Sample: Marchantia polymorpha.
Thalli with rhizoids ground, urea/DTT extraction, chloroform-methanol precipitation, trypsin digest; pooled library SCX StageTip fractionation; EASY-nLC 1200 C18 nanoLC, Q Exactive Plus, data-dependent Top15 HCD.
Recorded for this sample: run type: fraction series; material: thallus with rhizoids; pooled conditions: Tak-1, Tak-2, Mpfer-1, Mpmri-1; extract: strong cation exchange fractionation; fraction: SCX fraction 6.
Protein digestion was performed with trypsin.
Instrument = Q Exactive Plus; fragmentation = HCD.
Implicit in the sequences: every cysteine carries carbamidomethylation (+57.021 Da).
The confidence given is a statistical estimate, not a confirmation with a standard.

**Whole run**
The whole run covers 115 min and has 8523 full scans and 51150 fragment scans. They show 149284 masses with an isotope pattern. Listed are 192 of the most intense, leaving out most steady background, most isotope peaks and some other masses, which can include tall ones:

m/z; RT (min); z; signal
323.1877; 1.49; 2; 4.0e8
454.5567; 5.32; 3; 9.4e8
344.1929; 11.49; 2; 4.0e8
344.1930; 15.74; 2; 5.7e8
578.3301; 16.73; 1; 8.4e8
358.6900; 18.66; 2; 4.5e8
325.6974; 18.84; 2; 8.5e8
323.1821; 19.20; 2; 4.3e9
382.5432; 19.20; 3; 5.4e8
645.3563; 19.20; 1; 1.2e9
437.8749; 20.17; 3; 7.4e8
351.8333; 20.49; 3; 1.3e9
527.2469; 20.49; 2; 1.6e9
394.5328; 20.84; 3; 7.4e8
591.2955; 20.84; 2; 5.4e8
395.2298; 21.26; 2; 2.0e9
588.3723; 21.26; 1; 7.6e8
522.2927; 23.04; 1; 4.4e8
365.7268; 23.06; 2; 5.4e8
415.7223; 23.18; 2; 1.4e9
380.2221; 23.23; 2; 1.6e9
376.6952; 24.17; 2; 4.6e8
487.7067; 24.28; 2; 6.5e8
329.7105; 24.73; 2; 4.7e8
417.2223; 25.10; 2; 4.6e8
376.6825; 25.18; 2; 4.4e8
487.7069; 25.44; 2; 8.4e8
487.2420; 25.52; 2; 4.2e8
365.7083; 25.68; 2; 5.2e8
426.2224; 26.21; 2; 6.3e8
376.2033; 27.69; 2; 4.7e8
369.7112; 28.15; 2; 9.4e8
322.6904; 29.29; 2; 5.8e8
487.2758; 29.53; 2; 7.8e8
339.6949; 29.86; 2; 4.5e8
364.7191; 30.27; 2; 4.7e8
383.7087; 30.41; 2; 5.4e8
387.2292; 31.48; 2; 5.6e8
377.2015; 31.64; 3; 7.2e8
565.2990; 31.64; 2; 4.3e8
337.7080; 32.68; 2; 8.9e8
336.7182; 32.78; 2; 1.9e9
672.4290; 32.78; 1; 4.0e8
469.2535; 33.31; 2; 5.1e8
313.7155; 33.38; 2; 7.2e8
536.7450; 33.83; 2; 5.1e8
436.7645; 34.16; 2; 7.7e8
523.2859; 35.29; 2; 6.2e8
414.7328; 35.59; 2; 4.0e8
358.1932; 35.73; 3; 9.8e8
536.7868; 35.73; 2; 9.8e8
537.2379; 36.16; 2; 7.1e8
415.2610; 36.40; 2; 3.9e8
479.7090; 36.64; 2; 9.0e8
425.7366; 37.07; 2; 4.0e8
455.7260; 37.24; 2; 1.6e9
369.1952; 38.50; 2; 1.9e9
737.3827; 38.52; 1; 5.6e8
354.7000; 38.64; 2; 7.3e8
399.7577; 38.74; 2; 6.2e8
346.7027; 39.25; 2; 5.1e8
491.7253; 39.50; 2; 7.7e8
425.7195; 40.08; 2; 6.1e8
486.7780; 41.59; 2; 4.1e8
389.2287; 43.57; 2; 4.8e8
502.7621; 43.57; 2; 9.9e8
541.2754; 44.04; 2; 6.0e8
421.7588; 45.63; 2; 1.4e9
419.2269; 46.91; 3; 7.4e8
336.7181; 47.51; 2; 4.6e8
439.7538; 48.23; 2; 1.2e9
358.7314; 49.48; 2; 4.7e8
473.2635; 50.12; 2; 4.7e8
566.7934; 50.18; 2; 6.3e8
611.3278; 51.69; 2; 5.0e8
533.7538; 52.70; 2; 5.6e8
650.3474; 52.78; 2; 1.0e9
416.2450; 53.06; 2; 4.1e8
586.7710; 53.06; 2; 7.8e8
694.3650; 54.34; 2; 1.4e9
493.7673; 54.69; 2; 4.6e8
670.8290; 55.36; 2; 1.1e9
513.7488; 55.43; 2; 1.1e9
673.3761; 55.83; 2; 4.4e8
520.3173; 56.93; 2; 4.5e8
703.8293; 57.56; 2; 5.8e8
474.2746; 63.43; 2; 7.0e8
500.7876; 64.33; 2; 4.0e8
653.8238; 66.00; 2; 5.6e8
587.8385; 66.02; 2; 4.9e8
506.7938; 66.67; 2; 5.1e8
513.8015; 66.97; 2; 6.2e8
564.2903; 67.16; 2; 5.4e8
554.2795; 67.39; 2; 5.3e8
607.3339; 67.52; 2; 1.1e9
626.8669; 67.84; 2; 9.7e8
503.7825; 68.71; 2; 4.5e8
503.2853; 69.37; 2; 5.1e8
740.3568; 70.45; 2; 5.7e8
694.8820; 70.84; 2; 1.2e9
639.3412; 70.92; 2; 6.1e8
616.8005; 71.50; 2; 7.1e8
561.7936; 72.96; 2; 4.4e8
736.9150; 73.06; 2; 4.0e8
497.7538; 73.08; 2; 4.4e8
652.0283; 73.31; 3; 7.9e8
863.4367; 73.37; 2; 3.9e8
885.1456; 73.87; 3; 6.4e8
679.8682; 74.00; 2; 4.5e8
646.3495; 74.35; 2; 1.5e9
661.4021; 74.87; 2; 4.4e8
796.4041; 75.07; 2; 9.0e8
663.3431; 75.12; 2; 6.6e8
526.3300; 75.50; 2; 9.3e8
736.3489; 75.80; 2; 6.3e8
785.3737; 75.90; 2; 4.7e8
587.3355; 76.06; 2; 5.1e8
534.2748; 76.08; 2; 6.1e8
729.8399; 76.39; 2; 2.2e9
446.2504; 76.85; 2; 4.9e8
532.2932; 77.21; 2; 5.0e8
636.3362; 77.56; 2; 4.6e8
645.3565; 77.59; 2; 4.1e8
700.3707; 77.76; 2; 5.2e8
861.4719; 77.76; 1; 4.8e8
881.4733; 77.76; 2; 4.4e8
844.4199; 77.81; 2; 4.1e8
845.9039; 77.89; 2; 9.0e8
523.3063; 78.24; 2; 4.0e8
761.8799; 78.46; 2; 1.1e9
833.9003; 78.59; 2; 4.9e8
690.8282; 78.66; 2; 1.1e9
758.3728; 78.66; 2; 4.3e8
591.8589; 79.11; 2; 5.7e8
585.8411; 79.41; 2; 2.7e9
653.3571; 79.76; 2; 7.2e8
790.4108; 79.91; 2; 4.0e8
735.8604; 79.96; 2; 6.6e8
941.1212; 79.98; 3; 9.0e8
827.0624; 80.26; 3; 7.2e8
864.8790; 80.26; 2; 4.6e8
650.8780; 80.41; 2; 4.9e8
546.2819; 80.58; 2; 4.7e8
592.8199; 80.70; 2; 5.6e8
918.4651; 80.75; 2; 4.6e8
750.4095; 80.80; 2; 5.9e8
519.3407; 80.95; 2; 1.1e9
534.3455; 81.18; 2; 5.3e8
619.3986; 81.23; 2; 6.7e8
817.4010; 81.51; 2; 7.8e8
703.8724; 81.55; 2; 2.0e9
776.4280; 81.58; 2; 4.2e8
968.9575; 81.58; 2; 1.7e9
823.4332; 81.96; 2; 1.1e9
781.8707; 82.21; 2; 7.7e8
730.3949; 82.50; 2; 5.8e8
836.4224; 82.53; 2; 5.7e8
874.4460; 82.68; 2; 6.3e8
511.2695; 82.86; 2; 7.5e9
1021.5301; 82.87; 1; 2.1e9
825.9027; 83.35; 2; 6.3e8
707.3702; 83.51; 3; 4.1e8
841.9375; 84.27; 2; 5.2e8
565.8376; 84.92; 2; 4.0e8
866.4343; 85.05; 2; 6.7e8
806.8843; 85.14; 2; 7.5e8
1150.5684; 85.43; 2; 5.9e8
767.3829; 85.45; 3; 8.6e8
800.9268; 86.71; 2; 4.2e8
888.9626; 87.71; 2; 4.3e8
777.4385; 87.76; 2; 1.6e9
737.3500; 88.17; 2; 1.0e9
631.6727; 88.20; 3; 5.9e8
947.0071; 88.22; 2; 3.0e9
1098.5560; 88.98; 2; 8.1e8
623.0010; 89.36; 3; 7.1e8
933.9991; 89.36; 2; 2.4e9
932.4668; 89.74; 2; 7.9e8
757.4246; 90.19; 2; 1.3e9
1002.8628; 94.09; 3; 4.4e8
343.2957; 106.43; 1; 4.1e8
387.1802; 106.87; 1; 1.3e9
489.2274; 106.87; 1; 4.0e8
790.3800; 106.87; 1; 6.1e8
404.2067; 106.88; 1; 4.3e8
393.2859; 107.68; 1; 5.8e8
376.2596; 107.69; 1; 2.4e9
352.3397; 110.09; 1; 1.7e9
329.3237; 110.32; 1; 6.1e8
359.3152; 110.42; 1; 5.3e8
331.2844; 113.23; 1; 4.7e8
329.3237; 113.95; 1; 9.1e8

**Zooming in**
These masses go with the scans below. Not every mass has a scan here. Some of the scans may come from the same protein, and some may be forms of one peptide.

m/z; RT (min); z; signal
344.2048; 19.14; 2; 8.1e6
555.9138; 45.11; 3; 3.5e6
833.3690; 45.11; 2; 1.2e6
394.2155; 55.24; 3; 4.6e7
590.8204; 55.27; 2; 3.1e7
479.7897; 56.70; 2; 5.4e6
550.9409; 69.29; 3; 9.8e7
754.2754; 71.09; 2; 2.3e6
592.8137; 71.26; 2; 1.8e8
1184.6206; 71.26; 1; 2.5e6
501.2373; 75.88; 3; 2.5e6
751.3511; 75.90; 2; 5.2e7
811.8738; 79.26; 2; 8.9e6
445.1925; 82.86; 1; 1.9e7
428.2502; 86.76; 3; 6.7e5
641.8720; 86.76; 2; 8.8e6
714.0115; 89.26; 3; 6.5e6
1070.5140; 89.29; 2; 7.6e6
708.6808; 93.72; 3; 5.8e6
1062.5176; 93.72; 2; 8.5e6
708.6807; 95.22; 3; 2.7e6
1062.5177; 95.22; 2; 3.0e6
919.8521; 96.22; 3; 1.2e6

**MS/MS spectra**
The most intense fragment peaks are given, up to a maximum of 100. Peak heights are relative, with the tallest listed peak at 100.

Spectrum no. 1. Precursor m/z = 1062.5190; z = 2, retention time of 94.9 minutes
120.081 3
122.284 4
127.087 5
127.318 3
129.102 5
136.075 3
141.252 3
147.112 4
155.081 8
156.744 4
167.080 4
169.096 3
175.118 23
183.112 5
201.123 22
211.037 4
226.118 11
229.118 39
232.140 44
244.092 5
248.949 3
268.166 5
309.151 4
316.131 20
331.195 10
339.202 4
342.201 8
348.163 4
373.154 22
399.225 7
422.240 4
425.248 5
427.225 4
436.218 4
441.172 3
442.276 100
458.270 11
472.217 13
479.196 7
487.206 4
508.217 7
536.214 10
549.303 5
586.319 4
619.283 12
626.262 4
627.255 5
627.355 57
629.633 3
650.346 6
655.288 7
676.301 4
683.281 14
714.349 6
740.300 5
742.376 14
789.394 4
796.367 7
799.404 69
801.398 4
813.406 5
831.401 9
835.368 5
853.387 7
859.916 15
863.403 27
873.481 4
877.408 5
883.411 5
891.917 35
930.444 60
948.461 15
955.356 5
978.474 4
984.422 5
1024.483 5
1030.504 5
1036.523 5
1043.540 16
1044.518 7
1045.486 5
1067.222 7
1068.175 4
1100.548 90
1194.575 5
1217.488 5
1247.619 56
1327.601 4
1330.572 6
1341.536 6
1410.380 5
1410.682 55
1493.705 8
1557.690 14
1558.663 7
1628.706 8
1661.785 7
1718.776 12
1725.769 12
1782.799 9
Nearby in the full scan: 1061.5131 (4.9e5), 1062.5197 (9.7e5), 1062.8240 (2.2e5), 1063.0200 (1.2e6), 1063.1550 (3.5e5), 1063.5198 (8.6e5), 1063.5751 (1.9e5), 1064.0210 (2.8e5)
Likeliest peptide: DLIGPAM[+15.9949]YFGLMGDGQPIGR
Confidence in the match: very high, 99%
From: UDP-arabinopyranose mutase (AXG93_3217s1280, A0A176VXV8)
Peak labels: 175.118 y1; 232.140 y2; 442.276 y4; 627.355 y6; 742.376 y7; 799.404 y8; 930.444 y9; 1043.540 y10; 1100.548 y11; 1247.619 y12; 1410.682 y13; 863.403 y16(2+); 891.917 y17(2+); 948.461 y18(2+); 229.118 b2; 342.201 b3; 399.225 b4; 714.349 b7; 877.408 b8; 1024.483 b9; 1194.575 b11; 425.248 y4-NH3; 831.401 y16-CH4SO(2+); 859.916 y17-CH4SO(2+); 883.411 y17-NH3(2+); 549.303 b6-H2O; 650.346 b7-CH4SO; 201.123 a2; 127.087 int GP-CO; 155.081 int GP; 169.096 int PA; 226.118 int QP; 268.166 int IGP; 316.131 int PAM[+15.9949]; 339.202 int QPI; 373.154 int GPAM[+15.9949]; 479.196 int PAM[+15.9949]Y; 626.262 int PAM[+15.9949]YF; 683.281 int PAM[+15.9949]YFG; 120.081 immonium F; 136.075 immonium Y

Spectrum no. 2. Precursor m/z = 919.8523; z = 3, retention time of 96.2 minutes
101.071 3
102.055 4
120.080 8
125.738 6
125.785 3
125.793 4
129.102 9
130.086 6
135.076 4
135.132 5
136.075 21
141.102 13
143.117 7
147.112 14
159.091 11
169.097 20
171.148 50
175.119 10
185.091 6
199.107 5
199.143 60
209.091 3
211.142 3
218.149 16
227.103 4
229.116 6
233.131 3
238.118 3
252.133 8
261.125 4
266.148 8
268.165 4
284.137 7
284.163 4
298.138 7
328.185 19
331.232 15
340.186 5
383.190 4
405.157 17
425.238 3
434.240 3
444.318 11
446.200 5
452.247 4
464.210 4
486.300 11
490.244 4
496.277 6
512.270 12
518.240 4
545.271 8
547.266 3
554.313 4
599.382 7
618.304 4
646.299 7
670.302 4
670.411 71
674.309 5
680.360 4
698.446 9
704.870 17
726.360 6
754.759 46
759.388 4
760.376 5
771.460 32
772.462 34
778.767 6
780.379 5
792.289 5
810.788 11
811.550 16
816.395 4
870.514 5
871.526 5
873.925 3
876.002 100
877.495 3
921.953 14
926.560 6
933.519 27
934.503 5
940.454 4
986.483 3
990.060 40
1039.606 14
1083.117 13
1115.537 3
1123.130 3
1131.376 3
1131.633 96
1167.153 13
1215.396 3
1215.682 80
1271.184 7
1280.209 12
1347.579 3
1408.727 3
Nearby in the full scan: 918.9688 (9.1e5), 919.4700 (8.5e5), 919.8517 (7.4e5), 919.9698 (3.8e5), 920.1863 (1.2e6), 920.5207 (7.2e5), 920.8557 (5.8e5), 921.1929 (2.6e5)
Likeliest peptide: VVEPAPSVIDPTLRDELDIVIPTIR
Confidence in the match: very high, 99%
From: a variant or close relative of UDP-arabinopyranose mutase (AXG93_3217s1280, A0A176VXV8)
Peak labels: 175.119 y1; 486.300 y4; 599.382 y5; 698.446 y6; 811.550 y7; 926.560 y8; 876.002 y15(2+); 933.519 y16(2+); 990.060 y17(2+); 1039.606 y18(2+); 1083.117 y19(2+); 1131.633 y20(2+); 1167.153 y21(2+); 1215.682 y22(2+); 810.788 y22(3+); 1280.209 y23(2+); 199.143 b2; 328.185 b3; 425.238 b4; 496.277 b5; 680.360 b7; 1123.130 y20-NH3(2+); 1271.184 y23-H2O(2+); 171.148 a2; 141.102 int PA-CO; 169.097 int PA; 185.091 int PS; 199.107 int PT; 209.091 int EP-H2O; 211.142 int IP; 227.103 int EP; 229.116 int VE; 266.148 int PAP; 298.138 int EPA; 452.247 int PAPSV; 512.270 int PSVID; 102.055 immonium E

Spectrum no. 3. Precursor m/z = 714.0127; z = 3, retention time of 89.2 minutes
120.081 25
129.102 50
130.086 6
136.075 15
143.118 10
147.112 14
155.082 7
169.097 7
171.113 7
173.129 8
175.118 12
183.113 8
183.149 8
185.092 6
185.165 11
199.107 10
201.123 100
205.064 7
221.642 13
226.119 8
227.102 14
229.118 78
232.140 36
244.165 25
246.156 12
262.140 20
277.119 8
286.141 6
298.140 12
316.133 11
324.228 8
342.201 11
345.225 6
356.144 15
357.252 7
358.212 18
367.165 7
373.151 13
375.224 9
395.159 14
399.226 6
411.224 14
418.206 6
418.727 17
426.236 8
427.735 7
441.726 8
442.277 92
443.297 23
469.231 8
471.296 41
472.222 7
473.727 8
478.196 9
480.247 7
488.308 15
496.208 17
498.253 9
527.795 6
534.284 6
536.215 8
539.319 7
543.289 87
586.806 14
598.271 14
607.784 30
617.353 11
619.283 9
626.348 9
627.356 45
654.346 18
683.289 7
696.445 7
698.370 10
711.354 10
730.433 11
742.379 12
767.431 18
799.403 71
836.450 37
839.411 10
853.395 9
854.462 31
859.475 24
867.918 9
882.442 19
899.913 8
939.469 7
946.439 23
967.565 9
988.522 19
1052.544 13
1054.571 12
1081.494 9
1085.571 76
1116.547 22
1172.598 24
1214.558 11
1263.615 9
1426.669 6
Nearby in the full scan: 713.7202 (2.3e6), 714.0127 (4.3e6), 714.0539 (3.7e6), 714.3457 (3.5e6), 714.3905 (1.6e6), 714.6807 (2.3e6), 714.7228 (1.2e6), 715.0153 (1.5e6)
Relative to scan 1, this peptide measures about 15.99 Da heavier. The peaks in common include that scan's b3, b4, y1, y2, y4, y6, y7 and y8. Shifted by that mass, divided by the ion's charge: scan 1's y9 to 946.439, y11 to 1116.547, y12 to 1263.615, y13 to 1426.669, y17(2+) to 899.913.
Likeliest peptide: DLIGPAM[+15.9949]YFGLM[+15.9949]GDGQPIGR
Confidence in the match: very high, 99%
From: UDP-arabinopyranose mutase (AXG93_3217s1280, A0A176VXV8)
Peak labels: 175.118 y1; 232.140 y2; 345.225 y3; 442.277 y4; 221.642 y4(2+); 627.356 y6; 742.379 y7; 799.403 y8; 946.439 y9; 473.727 y9(2+); 1116.547 y11; 1263.615 y12; 1426.669 y13; 899.913 y17(2+); 229.118 b2; 342.201 b3; 399.226 b4; 1081.494 b10; 882.442 y9-CH4SO; 441.726 y9-CH4SO(2+); 1052.544 y11-CH4SO; 867.918 y17-CH4SO(2+); 201.123 a2; 226.119 int GPA; 316.133 int PAM[+15.9949]; 373.151 int GPAM[+15.9949]; 120.081 immonium F; 136.075 immonium Y
Looks chimeric with: DLKPAELSLSPEELELLDK (3+, m/z 713.72): 147.112 y1; 262.140 y2; 375.224 y3; 488.308 y4; 617.353 y5; 654.346 b6; 730.433 y6; 767.431 b7; 854.462 b8; 859.475 y7; 988.522 y8; 1054.571 b10; 1085.571 y9; 1172.598 y10

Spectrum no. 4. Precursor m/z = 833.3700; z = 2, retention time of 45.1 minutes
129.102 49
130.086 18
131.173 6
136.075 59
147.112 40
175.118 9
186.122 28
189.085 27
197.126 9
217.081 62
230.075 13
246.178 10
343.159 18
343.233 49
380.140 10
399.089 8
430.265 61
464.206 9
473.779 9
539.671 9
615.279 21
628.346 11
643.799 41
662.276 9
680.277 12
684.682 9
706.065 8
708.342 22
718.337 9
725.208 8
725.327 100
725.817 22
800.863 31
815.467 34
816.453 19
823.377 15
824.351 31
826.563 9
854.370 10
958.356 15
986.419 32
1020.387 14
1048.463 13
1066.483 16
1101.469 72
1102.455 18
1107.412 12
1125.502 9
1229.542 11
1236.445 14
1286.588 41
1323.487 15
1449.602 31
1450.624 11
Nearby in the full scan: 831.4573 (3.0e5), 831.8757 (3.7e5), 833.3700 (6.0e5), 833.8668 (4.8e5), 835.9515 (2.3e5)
Likeliest peptide: SEYGKDYDYDSPVK
Confidence in the match: very high, 99%
From: Protease Do-like PDZ domain-containing protein (AXG93_2839s1370, A0A176VFF4)
Peak labels: 147.112 y1; 246.178 y2; 343.233 y3; 430.265 y4; 823.377 y7; 1101.469 y9; 615.279 y10(2+); 1286.588 y11; 643.799 y11(2+); 725.327 y12(2+); 217.081 b2; 380.140 b3; 680.277 b6; 1236.445 b10; 1323.487 b11; 129.102 y1-H2O; 130.086 y1-NH3; 662.276 b6-H2O; 189.085 a2; 824.351 parent-H2O(2+); 186.122 int GK; 197.126 int PV; 136.075 immonium Y

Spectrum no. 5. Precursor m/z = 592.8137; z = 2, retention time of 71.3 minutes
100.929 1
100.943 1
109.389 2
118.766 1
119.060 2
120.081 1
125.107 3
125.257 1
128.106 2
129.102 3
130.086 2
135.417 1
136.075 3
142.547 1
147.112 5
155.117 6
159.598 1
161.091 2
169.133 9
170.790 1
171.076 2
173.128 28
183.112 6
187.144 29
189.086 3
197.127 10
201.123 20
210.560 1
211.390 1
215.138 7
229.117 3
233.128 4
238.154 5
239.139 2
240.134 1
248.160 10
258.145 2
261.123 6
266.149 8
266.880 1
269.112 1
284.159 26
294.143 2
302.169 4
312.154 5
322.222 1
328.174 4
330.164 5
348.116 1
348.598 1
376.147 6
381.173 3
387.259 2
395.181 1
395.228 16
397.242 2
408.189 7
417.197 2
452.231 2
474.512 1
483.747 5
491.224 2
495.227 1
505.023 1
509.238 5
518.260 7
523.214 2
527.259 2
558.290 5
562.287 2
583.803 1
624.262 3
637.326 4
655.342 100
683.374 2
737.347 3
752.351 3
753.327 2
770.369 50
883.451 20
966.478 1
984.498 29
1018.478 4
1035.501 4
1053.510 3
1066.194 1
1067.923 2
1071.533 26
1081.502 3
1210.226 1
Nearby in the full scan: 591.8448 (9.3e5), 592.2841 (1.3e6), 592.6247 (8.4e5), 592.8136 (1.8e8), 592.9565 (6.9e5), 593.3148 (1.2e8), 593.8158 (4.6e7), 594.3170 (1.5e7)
Likeliest peptide: LSTIDPYFTK
Confidence in the match: very high, 99%
From: UDP-arabinopyranose mutase (AXG93_3217s1280, A0A176VXV8)
Peak labels: 147.112 y1; 248.160 y2; 395.228 y3; 558.290 y4; 655.342 y5; 328.174 y5(2+); 770.369 y6; 883.451 y7; 984.498 y8; 1071.533 y9; 201.123 b2; 302.169 b3; 129.102 y1-H2O; 130.086 y1-NH3; 637.326 y5-H2O; 752.351 y6-H2O; 483.747 y8-H2O(2+); 527.259 y9-H2O(2+); 183.112 b2-H2O; 284.159 b3-H2O; 397.242 b4-H2O; 173.128 a2; 583.803 parent-H2O(2+); 161.091 int ST-CO; 171.076 int ST-H2O; 187.144 int TI-CO; 189.086 int ST; 197.127 int TI-H2O; 215.138 int TI; 229.117 int ID; 233.128 int PY-CO; 261.123 int PY; 312.154 int TID-H2O; 330.164 int TID; 376.147 int DPY; 408.189 int PYF; 417.197 int STID; 509.238 int PYFT; 523.214 int DPYF; 120.081 immonium F; 136.075 immonium Y

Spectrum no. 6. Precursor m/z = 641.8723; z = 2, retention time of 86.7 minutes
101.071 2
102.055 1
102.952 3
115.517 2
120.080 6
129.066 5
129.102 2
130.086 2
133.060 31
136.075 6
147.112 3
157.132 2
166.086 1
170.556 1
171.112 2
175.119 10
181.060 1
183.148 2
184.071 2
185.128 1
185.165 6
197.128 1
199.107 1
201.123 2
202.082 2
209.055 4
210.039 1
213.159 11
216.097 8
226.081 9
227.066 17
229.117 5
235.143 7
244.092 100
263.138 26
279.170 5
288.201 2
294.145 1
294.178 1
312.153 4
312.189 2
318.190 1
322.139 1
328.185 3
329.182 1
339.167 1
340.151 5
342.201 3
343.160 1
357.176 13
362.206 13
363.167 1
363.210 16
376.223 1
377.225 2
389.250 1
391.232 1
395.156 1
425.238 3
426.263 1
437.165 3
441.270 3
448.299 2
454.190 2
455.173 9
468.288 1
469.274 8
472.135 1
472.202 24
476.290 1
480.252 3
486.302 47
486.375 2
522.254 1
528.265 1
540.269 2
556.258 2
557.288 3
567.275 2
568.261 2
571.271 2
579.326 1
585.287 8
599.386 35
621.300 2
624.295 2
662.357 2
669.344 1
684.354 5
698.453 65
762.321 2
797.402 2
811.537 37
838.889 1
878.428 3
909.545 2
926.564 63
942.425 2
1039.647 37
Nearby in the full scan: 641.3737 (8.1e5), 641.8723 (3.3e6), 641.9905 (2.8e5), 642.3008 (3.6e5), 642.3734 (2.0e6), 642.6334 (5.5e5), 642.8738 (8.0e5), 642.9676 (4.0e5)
Likeliest peptide: DQLDIVIPTIR
Confidence in the match: very high, 99%
From: UDP-arabinopyranose mutase (AXG93_3217s1280, A0A176VXV8)
Peak labels: 175.119 y1; 288.201 y2; 389.250 y3; 486.302 y4; 599.386 y5; 698.453 y6; 811.537 y7; 926.564 y8; 1039.647 y9; 244.092 b2; 357.176 b3; 472.202 b4; 585.287 b5; 684.354 b6; 468.288 y4-H2O; 469.274 y4-NH3; 909.545 y8-NH3; 226.081 b2-H2O; 227.066 b2-NH3; 339.167 b3-H2O; 340.151 b3-NH3; 454.190 b4-H2O; 455.173 b4-NH3; 567.275 b5-H2O; 568.261 b5-NH3; 216.097 a2; 329.182 a3; 557.288 a5; 185.165 int IV-CO; 201.123 int LD-CO; 213.159 int IV; 229.117 int LD; 294.178 int IPT-H2O; 312.189 int IPT; 328.185 int DIV; 342.201 int LDI; 441.270 int LDIV; 101.071 immonium Q
Looks chimeric with: TPEEVIQIASEM[+15.9949]VAYAR (3+, m/z 641.66): 199.107 b2; 480.252 y4; 556.258 b5; 579.326 y5; 669.344 b6; 797.402 b7

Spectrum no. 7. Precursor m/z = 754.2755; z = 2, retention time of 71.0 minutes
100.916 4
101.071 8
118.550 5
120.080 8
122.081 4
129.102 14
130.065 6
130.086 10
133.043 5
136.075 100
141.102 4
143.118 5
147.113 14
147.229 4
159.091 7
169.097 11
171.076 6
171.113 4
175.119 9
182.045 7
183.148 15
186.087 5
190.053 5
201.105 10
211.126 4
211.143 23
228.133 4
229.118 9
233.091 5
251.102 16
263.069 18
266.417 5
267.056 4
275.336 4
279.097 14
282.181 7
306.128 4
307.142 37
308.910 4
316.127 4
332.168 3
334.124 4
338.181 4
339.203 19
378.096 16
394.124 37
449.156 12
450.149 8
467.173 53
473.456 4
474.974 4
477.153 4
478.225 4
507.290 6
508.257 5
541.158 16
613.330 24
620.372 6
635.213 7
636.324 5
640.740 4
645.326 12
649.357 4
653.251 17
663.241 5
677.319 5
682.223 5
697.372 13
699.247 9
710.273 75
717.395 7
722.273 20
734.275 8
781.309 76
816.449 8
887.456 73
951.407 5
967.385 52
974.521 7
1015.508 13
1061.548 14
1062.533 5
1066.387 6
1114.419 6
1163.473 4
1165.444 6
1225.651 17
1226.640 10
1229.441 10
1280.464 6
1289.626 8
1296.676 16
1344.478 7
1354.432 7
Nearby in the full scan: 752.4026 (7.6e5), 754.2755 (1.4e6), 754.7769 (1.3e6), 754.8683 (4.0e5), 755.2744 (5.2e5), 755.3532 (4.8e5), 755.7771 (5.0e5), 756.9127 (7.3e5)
Likeliest peptide: YDDM[+15.9949]WAGWCCK
Confidence in the match: very high, 99%
From: a variant or close relative of UDP-arabinopyranose mutase (AXG93_3217s1280, A0A176VXV8)
Peak labels: 147.113 y1; 307.142 y2; 467.173 y3; 653.251 y4; 710.273 y5; 781.309 y6; 967.385 y7; 1114.419 y8; 1229.441 y9; 1344.478 y10; 279.097 b2; 394.124 b3; 541.158 b4; 129.102 y1-H2O; 130.086 y1-NH3; 450.149 y3-NH3; 1165.444 y9-CH4SO; 663.241 b5-CH4SO; 734.275 b6-CH4SO; 251.102 a2; 722.273 parent-CH4SO(2+); 263.069 int DM[+15.9949]; 378.096 int DDM[+15.9949]; 133.043 immonium C(cam); 136.075 immonium Y; 159.091 immonium W
Looks chimeric with: LPAPLQPIAQSSER (2+, m/z 753.92): 175.119 y1; 211.143 b2; 282.181 b3; 478.225 y4; 620.372 b6; 677.319 y6; 887.456 y8; 1015.508 y9; 1225.651 y11

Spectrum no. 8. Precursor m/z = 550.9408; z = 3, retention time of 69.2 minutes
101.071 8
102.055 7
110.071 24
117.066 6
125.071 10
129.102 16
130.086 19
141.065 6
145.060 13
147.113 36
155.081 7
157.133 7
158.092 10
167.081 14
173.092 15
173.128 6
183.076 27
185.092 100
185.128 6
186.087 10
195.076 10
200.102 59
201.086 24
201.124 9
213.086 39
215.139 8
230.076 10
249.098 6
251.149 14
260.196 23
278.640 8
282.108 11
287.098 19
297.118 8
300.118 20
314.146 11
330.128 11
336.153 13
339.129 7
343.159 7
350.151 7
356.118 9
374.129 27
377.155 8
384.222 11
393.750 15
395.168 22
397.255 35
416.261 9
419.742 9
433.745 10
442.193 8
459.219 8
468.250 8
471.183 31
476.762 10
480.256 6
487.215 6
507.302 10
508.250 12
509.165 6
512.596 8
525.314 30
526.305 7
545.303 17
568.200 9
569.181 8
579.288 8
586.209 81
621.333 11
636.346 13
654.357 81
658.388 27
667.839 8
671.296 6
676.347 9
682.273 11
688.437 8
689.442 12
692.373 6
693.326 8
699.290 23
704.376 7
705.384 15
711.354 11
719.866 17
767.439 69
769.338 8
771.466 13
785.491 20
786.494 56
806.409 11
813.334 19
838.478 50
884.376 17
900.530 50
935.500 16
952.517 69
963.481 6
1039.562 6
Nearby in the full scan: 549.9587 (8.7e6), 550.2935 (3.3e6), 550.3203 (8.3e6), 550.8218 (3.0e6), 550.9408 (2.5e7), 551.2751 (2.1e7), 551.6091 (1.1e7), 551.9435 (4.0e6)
Likeliest peptide: PDSGNDINALEQHIK
Confidence in the match: low, 50%
Competing matches: DPSGNDINALEQHIK [very low, 25%]
The peaks leave doubt about the order of one residue pair.
Peak labels, taking the likeliest candidate: 147.113 y1; 260.196 y2; 397.255 y3; 525.314 y4; 654.357 y5; 767.439 y6; 384.222 y6(2+); 838.478 y7; 419.742 y7(2+); 952.517 y8; 476.762 y8(2+); 676.347 y12(2+); 719.866 y13(2+); 213.086 b2; 300.118 b3; 471.183 b5; 586.209 b6; 699.290 b7; 813.334 b8; 884.376 b9; 129.102 y1-H2O; 130.086 y1-NH3; 507.302 y4-H2O; 636.346 y5-H2O; 935.500 y8-NH3; 468.250 y8-NH3(2+); 667.839 y12-NH3(2+); 711.354 y13-NH3(2+); 195.076 b2-H2O; 282.108 b3-H2O; 339.129 b4-H2O; 568.200 b6-H2O; 569.181 b6-NH3; 682.273 b7-NH3; 185.092 a2; 671.296 a7; 117.066 int SG-CO; 145.060 int SG; 157.133 int AL-CO; 158.092 int NA-CO; 185.128 int AL; 186.087 int NA; 230.076 int ND; 251.149 int HI; 287.098 int GND; 343.159 int NDI; 374.129 int DSGN; 377.155 int EQH-H2O; 395.168 int EQH; 508.250 int LEQH; 101.071 immonium Q; 102.055 immonium E; 110.071 immonium H
Looks chimeric with: AEELLEQLR (2+, m/z 550.80): 201.086 b2; 330.128 b3; 416.261 y3; 545.303 y4; 658.388 y5; 771.466 y6

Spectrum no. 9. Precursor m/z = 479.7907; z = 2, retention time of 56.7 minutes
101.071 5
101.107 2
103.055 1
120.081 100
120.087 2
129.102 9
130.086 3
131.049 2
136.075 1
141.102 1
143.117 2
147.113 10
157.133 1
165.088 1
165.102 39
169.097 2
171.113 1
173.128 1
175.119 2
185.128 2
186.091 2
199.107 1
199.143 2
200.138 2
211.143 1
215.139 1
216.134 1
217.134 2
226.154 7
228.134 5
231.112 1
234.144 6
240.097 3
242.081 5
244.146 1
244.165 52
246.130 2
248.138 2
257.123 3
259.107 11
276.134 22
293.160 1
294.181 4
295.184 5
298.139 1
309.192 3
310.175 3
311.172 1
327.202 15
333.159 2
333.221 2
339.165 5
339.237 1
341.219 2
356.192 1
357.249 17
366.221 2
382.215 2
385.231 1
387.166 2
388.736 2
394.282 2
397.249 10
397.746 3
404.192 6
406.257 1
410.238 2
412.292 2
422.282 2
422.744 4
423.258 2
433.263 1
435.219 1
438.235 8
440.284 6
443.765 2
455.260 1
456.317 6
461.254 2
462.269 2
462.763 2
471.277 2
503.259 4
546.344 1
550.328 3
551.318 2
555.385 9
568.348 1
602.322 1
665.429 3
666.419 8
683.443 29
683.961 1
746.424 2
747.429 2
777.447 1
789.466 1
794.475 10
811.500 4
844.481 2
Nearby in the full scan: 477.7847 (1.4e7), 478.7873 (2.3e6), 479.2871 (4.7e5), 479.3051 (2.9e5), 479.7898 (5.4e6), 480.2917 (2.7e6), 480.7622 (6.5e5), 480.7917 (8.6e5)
Likeliest peptide: FQQVVLPK
Confidence in the match: very high, 99%
From: UDP-arabinopyranose mutase (AXG93_3217s1280, A0A176VXV8)
Peak labels: 147.113 y1; 244.165 y2; 357.249 y3; 456.317 y4; 555.385 y5; 683.443 y6; 811.500 y7; 406.257 y7(2+); 276.134 b2; 404.192 b3; 503.259 b4; 129.102 y1-H2O; 130.086 y1-NH3; 226.154 y2-H2O; 339.237 y3-H2O; 666.419 y6-NH3; 794.475 y7-NH3; 397.746 y7-NH3(2+); 259.107 b2-NH3; 387.166 b3-NH3; 248.138 a2; 471.277 parent-NH3(2+); 199.143 int VV; 200.138 int QV-CO; 211.143 int LP; 228.134 int QV; 257.123 int QQ; 327.202 int QVV; 356.192 int QQV; 440.284 int QVVL; 455.260 int QQVV; 101.071 immonium Q; 101.107 immonium K; 120.081 immonium F

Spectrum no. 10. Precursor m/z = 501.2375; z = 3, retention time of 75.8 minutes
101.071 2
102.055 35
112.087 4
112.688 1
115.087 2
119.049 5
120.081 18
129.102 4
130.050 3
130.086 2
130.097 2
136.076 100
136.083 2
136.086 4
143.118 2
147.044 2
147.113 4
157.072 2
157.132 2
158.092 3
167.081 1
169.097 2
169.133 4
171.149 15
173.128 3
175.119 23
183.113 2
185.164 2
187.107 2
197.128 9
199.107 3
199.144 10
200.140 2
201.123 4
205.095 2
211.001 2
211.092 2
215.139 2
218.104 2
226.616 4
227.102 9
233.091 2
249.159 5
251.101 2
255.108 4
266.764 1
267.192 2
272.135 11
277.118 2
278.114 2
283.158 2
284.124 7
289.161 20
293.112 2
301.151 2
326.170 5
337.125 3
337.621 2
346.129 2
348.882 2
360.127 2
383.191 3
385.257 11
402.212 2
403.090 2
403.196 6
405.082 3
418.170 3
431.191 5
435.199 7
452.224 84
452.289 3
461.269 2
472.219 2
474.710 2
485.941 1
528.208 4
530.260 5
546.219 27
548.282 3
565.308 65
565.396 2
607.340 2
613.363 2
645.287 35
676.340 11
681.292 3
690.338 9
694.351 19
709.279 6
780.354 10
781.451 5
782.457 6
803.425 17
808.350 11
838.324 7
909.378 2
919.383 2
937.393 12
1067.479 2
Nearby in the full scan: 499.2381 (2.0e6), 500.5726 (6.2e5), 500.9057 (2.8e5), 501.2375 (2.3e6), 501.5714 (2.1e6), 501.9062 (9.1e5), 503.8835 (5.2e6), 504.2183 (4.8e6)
Likeliest peptide: VPEGFDYELYNR
Confidence in the match: very high, 99%
From: UDP-arabinopyranose mutase (AXG93_3217s1280, A0A176VXV8)
Peak labels: 175.119 y1; 289.161 y2; 452.224 y3; 226.616 y3(2+); 565.308 y4; 283.158 y4(2+); 694.351 y5; 197.128 b2; 326.170 b3; 383.191 b4; 530.260 b5; 645.287 b6; 808.350 b7; 937.393 b8; 158.092 y1-NH3; 272.135 y2-NH3; 435.199 y3-NH3; 218.104 y3-NH3(2+); 548.282 y4-NH3; 676.340 y5-H2O; 919.383 b8-H2O; 169.133 a2; 780.354 a7; 199.107 int PE-CO; 205.095 int GF; 227.102 int PE; 278.114 int YN; 284.124 int PEG; 293.112 int YE; 431.191 int PEGF; 546.219 int PEGFD; 709.279 int PEGFDY; 102.055 immonium E; 112.087 immonium R-NH3; 120.081 immonium F; 136.076 immonium Y

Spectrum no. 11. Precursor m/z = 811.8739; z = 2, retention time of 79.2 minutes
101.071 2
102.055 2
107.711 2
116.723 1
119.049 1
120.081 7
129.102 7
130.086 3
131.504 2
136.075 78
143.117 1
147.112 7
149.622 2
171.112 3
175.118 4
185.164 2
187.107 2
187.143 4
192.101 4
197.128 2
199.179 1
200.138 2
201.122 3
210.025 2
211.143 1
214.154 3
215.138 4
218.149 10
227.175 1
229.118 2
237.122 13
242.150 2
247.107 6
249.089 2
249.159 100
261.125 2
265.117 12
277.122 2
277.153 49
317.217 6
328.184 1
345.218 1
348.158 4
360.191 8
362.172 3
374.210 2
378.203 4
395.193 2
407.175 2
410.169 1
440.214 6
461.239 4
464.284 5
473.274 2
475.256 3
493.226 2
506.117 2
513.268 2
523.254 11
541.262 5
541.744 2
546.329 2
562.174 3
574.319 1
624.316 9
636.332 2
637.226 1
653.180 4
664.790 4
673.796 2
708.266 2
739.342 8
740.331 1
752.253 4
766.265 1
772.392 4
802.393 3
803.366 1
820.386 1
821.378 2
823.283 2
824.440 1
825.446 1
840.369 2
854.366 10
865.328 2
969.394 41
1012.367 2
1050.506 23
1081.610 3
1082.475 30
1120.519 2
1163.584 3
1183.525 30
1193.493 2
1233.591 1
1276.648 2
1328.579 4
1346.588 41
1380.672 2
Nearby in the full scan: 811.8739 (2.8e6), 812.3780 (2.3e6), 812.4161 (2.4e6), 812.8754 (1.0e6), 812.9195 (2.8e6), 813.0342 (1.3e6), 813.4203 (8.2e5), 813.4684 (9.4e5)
Likeliest peptide: YIYTIDDDCFVAK
Confidence in the match: very high, 99%
From: UDP-arabinopyranose mutase (AXG93_3217s1280, A0A176VXV8)
Peak labels: 147.112 y1; 218.149 y2; 317.217 y3; 464.284 y4; 624.316 y5; 739.342 y6; 854.366 y7; 969.394 y8; 1082.475 y9; 541.744 y9(2+); 1183.525 y10; 1346.588 y11; 673.796 y11(2+); 277.153 b2; 440.214 b3; 541.262 b4; 129.102 y1-H2O; 130.086 y1-NH3; 200.138 y2-H2O; 201.122 y2-NH3; 1328.579 y11-H2O; 664.790 y11-H2O(2+); 523.254 b4-H2O; 636.332 b5-H2O; 249.159 a2; 513.268 a4; 143.117 int VA-CO; 171.112 int VA; 187.143 int TI-CO; 197.128 int TI-H2O; 215.138 int TI; 229.118 int ID; 237.122 int YT-CO; 247.107 int YT-H2O; 265.117 int YT; 360.191 int IYT-H2O; 378.203 int IYT; 407.175 int CFV; 493.226 int YTID; 506.117 int DDDC; 120.081 immonium F; 136.075 immonium Y

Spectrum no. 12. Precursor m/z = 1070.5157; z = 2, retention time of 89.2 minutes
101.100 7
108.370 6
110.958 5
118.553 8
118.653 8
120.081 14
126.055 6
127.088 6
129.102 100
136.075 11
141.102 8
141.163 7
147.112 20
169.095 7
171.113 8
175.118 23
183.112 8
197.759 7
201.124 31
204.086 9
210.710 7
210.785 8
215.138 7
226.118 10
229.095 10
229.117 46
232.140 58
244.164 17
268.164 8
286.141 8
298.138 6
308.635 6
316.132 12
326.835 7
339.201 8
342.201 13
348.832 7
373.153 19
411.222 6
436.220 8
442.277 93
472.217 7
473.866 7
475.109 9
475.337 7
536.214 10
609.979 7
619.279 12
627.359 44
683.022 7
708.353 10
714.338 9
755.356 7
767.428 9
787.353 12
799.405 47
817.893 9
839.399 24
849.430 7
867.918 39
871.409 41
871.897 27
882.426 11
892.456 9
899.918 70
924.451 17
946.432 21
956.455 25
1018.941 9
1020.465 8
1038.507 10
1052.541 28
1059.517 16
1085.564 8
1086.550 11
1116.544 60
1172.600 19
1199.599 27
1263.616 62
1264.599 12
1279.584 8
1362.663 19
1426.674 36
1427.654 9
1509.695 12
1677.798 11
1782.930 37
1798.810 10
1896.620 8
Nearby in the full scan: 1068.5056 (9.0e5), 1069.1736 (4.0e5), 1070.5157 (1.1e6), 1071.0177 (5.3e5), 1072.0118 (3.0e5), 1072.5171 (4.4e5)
Same neutral mass as scan 3, in a different charge state and at about the same time. Recurring here: scan 3's y4, y6, y8, y9, y11, y12, y13 and y17(2+).
Likeliest peptide: DLIGPAM[+15.9949]YFGLM[+15.9949]GDGQPIGR
Confidence in the match: very high, 99%
From: UDP-arabinopyranose mutase (AXG93_3217s1280, A0A176VXV8)
Peak labels: 175.118 y1; 232.140 y2; 442.277 y4; 627.359 y6; 799.405 y8; 946.432 y9; 1059.517 y10; 1116.544 y11; 1263.616 y12; 1426.674 y13; 787.353 y14(2+); 871.409 y16(2+); 1798.810 y17; 899.918 y17(2+); 956.455 y18(2+); 229.117 b2; 342.201 b3; 714.338 b7; 1052.541 y11-CH4SO; 755.356 y14-CH4SO(2+); 1677.798 y16-CH4SO; 839.399 y16-CH4SO(2+); 867.918 y17-CH4SO(2+); 924.451 y18-CH4SO(2+); 201.124 a2; 1038.507 parent-CH4SO(2+); 141.102 int PA-CO; 169.095 int PA; 171.113 int IG; 226.118 int QP; 268.164 int IGP; 316.132 int PAM[+15.9949]; 339.201 int QPI; 373.153 int GPAM[+15.9949]; 120.081 immonium F; 136.075 immonium Y

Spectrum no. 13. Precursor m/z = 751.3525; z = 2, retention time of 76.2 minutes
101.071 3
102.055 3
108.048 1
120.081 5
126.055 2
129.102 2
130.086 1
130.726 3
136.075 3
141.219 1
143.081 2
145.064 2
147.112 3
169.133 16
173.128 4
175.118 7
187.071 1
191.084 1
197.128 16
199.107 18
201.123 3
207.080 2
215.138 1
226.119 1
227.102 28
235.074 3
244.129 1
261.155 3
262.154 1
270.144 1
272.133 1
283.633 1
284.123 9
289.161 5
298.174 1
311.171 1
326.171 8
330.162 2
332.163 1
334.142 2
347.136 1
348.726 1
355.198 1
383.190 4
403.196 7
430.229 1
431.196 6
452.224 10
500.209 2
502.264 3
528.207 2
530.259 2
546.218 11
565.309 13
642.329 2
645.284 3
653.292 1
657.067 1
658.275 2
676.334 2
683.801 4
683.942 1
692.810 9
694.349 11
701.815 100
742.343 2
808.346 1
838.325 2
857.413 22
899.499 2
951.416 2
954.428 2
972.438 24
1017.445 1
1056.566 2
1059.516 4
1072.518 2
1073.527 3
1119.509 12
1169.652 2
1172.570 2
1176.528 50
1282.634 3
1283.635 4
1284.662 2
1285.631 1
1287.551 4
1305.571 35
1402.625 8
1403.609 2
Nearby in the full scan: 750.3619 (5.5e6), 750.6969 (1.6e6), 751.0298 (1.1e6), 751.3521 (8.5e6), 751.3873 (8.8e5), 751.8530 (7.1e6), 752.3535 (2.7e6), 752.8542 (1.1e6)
Same neutral mass as scan 10, at another charge and at about the same time. Shared peaks include that scan's b5, b6, b7, y1, y2, y3, y4 and y5.
Likeliest peptide: VPEGFDYELYNR
Confidence in the match: very high, 99%
From: UDP-arabinopyranose mutase (AXG93_3217s1280, A0A176VXV8)
Peak labels: 175.118 y1; 289.161 y2; 452.224 y3; 565.309 y4; 694.349 y5; 857.413 y6; 972.438 y7; 1119.509 y8; 1176.528 y9; 1305.571 y10; 653.292 y10(2+); 1402.625 y11; 701.815 y11(2+); 197.128 b2; 326.171 b3; 383.190 b4; 530.259 b5; 645.284 b6; 808.346 b7; 272.133 y2-NH3; 676.334 y5-H2O; 954.428 y7-H2O; 1287.551 y10-H2O; 692.810 y11-H2O(2+); 169.133 a2; 298.174 a3; 355.198 a4; 502.264 a5; 742.343 parent-H2O(2+); 187.071 int EG; 199.107 int PE-CO; 227.102 int PE; 284.123 int PEG; 334.142 int EGF; 546.218 int PEGFD; 102.055 immonium E; 120.081 immonium F; 136.075 immonium Y

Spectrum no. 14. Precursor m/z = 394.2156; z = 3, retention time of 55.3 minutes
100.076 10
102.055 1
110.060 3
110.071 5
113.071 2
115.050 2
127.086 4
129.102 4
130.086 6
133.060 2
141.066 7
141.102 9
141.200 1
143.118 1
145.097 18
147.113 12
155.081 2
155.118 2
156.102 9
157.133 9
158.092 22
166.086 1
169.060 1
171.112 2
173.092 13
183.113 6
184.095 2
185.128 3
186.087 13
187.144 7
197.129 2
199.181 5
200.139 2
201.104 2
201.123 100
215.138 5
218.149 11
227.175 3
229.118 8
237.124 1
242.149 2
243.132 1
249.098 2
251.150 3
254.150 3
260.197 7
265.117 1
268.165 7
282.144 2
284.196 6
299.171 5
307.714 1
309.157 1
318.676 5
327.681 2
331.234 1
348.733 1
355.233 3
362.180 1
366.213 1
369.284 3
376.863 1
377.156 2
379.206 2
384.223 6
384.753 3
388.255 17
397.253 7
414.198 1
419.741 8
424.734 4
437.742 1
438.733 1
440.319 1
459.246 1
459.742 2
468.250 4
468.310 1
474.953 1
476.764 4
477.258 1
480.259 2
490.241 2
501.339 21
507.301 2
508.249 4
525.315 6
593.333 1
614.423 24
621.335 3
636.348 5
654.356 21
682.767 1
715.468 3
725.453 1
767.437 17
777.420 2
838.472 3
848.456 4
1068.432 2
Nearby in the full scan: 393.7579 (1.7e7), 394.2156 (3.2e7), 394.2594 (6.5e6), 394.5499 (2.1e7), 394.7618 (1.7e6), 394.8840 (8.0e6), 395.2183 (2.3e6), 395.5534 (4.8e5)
Likeliest peptide: DINALEQHIK
Confidence in the match: very high, 99%
From: UDP-arabinopyranose mutase (AXG93_3217s1280, A0A176VXV8)
Peak labels: 147.113 y1; 260.197 y2; 397.253 y3; 525.315 y4; 654.356 y5; 327.681 y5(2+); 767.437 y6; 384.223 y6(2+); 838.472 y7; 419.741 y7(2+); 476.764 y8(2+); 229.118 b2; 414.198 b4; 129.102 y1-H2O; 130.086 y1-NH3; 507.301 y4-H2O; 636.348 y5-H2O; 318.676 y5-H2O(2+); 468.250 y8-NH3(2+); 201.123 a2; 299.171 int INA; 379.206 int QHI; 508.249 int LEQH; 102.055 immonium E; 110.071 immonium H

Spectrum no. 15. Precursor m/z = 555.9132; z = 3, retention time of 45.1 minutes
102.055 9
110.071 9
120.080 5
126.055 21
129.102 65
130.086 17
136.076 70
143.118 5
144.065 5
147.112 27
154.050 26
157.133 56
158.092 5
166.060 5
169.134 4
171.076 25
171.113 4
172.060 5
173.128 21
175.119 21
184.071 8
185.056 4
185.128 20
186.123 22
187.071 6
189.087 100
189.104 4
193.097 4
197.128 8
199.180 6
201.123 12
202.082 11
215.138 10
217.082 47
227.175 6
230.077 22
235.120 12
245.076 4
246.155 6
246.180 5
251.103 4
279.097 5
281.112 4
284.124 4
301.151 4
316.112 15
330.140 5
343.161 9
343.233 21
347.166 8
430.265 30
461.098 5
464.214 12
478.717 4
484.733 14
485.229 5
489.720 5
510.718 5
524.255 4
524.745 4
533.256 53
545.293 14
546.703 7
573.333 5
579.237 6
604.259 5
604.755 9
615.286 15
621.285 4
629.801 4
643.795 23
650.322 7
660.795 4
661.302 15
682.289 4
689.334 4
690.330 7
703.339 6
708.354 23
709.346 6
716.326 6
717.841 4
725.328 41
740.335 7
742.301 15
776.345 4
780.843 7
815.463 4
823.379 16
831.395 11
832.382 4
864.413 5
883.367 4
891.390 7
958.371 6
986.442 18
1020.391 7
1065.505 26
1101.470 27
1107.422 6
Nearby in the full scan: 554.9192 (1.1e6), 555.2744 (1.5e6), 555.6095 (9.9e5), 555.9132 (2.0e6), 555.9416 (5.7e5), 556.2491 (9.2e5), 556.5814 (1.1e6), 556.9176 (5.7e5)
The same neutral mass as scan 4, at another charge and at about the same time. Recurring here: scan 4's y2, y3, y4, y7, y9, y10(2+), y11(2+) and y12(2+).
Likeliest peptide: SEYGKDYDYDSPVK
Confidence in the match: very high, 99%
From: Protease Do-like PDZ domain-containing protein (AXG93_2839s1370, A0A176VFF4)
Peak labels: 147.112 y1; 246.180 y2; 343.233 y3; 430.265 y4; 545.293 y5; 708.354 y6; 823.379 y7; 986.442 y8; 1101.470 y9; 615.286 y10(2+); 643.795 y11(2+); 725.328 y12(2+); 217.082 b2; 958.371 b8; 129.102 y1-H2O; 130.086 y1-NH3; 716.326 y12-H2O(2+); 780.843 y13-H2O(2+); 189.087 a2; 301.151 int GKD; 464.214 int YGKD; 102.055 immonium E; 136.076 immonium Y
Looks chimeric with: ALEDAVPHQEVQGDR (3+, m/z 555.27): 175.119 y1; 185.128 b2; 347.166 y3; 703.339 y6; 831.395 y7; 1065.505 y9

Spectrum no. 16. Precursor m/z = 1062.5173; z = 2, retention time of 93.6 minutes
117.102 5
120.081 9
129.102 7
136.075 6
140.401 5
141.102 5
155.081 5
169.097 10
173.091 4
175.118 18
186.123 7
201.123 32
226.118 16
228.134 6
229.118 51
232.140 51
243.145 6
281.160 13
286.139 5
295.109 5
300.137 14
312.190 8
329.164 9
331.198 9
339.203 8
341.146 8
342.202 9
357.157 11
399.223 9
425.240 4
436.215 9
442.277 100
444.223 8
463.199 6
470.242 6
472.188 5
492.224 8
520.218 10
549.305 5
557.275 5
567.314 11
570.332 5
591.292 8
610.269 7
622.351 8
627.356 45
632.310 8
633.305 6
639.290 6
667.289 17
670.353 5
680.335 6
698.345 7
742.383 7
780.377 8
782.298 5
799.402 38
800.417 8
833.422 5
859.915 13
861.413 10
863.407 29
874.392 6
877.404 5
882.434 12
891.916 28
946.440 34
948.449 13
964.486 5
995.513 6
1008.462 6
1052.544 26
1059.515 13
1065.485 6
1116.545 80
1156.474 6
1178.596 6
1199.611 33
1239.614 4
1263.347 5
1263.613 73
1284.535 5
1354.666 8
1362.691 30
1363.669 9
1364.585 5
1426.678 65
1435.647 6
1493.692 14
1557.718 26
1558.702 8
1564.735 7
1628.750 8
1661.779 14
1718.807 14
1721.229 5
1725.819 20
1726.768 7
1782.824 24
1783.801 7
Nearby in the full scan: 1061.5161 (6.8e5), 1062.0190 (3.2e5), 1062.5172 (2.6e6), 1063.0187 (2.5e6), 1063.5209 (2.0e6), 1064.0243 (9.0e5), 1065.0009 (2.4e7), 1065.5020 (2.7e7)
Same precursor as scan 1. A modification may sit on another residue here, which would move the fragments between the two sites. Shared peaks include that scan's y1, y2, y4, y6, y7, y8, y16(2+) and y17(2+).
Likeliest peptide: DLIGPAMYFGLM[+15.9949]GDGQPIGR
Confidence in the match: very high, 99%
From: UDP-arabinopyranose mutase (AXG93_3217s1280, A0A176VXV8)
Peak labels: 175.118 y1; 232.140 y2; 442.277 y4; 570.332 y5; 627.356 y6; 742.383 y7; 799.402 y8; 946.440 y9; 1059.515 y10; 1116.545 y11; 1263.613 y12; 632.310 y12(2+); 1426.678 y13; 1557.718 y14; 1628.750 y15; 1725.819 y16; 863.407 y16(2+); 1782.824 y17; 891.916 y17(2+); 229.118 b2; 342.202 b3; 399.223 b4; 567.314 b6; 861.413 b8; 1178.596 b11; 1052.544 y11-CH4SO; 1199.611 y12-CH4SO; 859.915 y17-CH4SO(2+); 549.305 b6-H2O; 680.335 b7-H2O; 201.123 a2; 833.422 a8; 141.102 int PA-CO; 155.081 int GP; 169.097 int PA; 226.118 int QP; 295.109 int MY; 300.137 int PAM; 339.203 int QPI; 357.157 int GPAM; 463.199 int PAMY; 610.269 int PAMYF; 667.289 int PAMYFG; 120.081 immonium F; 136.075 immonium Y

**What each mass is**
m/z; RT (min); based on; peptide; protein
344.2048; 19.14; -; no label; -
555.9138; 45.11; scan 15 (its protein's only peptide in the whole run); SEYGKDYDYDSPVK; Protease Do-like PDZ domain-containing protein (A0A176VFF4) (rests on one peptide)
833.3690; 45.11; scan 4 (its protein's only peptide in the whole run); SEYGKDYDYDSPVK; Protease Do-like PDZ domain-containing protein (A0A176VFF4) (rests on one peptide)
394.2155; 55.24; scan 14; DINALEQHIK; UDP-arabinopyranose mutase (A0A176VXV8)
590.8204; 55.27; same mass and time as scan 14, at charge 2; DINALEQHIK; UDP-arabinopyranose mutase (A0A176VXV8)
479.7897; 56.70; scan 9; FQQVVLPK; UDP-arabinopyranose mutase (A0A176VXV8)
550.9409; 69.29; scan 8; PDSGNDINALEQHIK (only a guess); -
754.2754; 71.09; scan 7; YDDM[+15.9949]WAGWCCK; a variant or close relative of UDP-arabinopyranose mutase (A0A176VXV8)
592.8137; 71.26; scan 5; LSTIDPYFTK; UDP-arabinopyranose mutase (A0A176VXV8)
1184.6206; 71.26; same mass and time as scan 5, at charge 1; LSTIDPYFTK; UDP-arabinopyranose mutase (A0A176VXV8)
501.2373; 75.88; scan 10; VPEGFDYELYNR; UDP-arabinopyranose mutase (A0A176VXV8)
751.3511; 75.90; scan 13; VPEGFDYELYNR; UDP-arabinopyranose mutase (A0A176VXV8)
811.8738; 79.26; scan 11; YIYTIDDDCFVAK; UDP-arabinopyranose mutase (A0A176VXV8)
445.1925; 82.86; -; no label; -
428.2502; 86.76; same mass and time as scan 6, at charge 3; DQLDIVIPTIR; UDP-arabinopyranose mutase (A0A176VXV8)
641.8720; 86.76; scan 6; DQLDIVIPTIR; UDP-arabinopyranose mutase (A0A176VXV8)
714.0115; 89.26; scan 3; DLIGPAM[+15.9949]YFGLM[+15.9949]GDGQPIGR; UDP-arabinopyranose mutase (A0A176VXV8)
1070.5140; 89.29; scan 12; DLIGPAM[+15.9949]YFGLM[+15.9949]GDGQPIGR; UDP-arabinopyranose mutase (A0A176VXV8)
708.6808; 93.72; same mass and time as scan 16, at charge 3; DLIGPAMYFGLM[+15.9949]GDGQPIGR; UDP-arabinopyranose mutase (A0A176VXV8)
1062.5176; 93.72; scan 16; DLIGPAMYFGLM[+15.9949]GDGQPIGR; UDP-arabinopyranose mutase (A0A176VXV8)
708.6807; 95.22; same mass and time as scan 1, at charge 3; DLIGPAM[+15.9949]YFGLMGDGQPIGR; UDP-arabinopyranose mutase (A0A176VXV8)
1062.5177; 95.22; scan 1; DLIGPAM[+15.9949]YFGLMGDGQPIGR; UDP-arabinopyranose mutase (A0A176VXV8)
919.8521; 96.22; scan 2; VVEPAPSVIDPTLRDELDIVIPTIR; a variant or close relative of UDP-arabinopyranose mutase (A0A176VXV8)

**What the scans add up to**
- Scans 1, 2, 3, 5, 6, 7, 9, 10, 11, 12, 13, 14 and 16: 9 peptides of UDP-arabinopyranose mutase (AXG93_3217s1280, A0A176VXV8) or of its close relatives.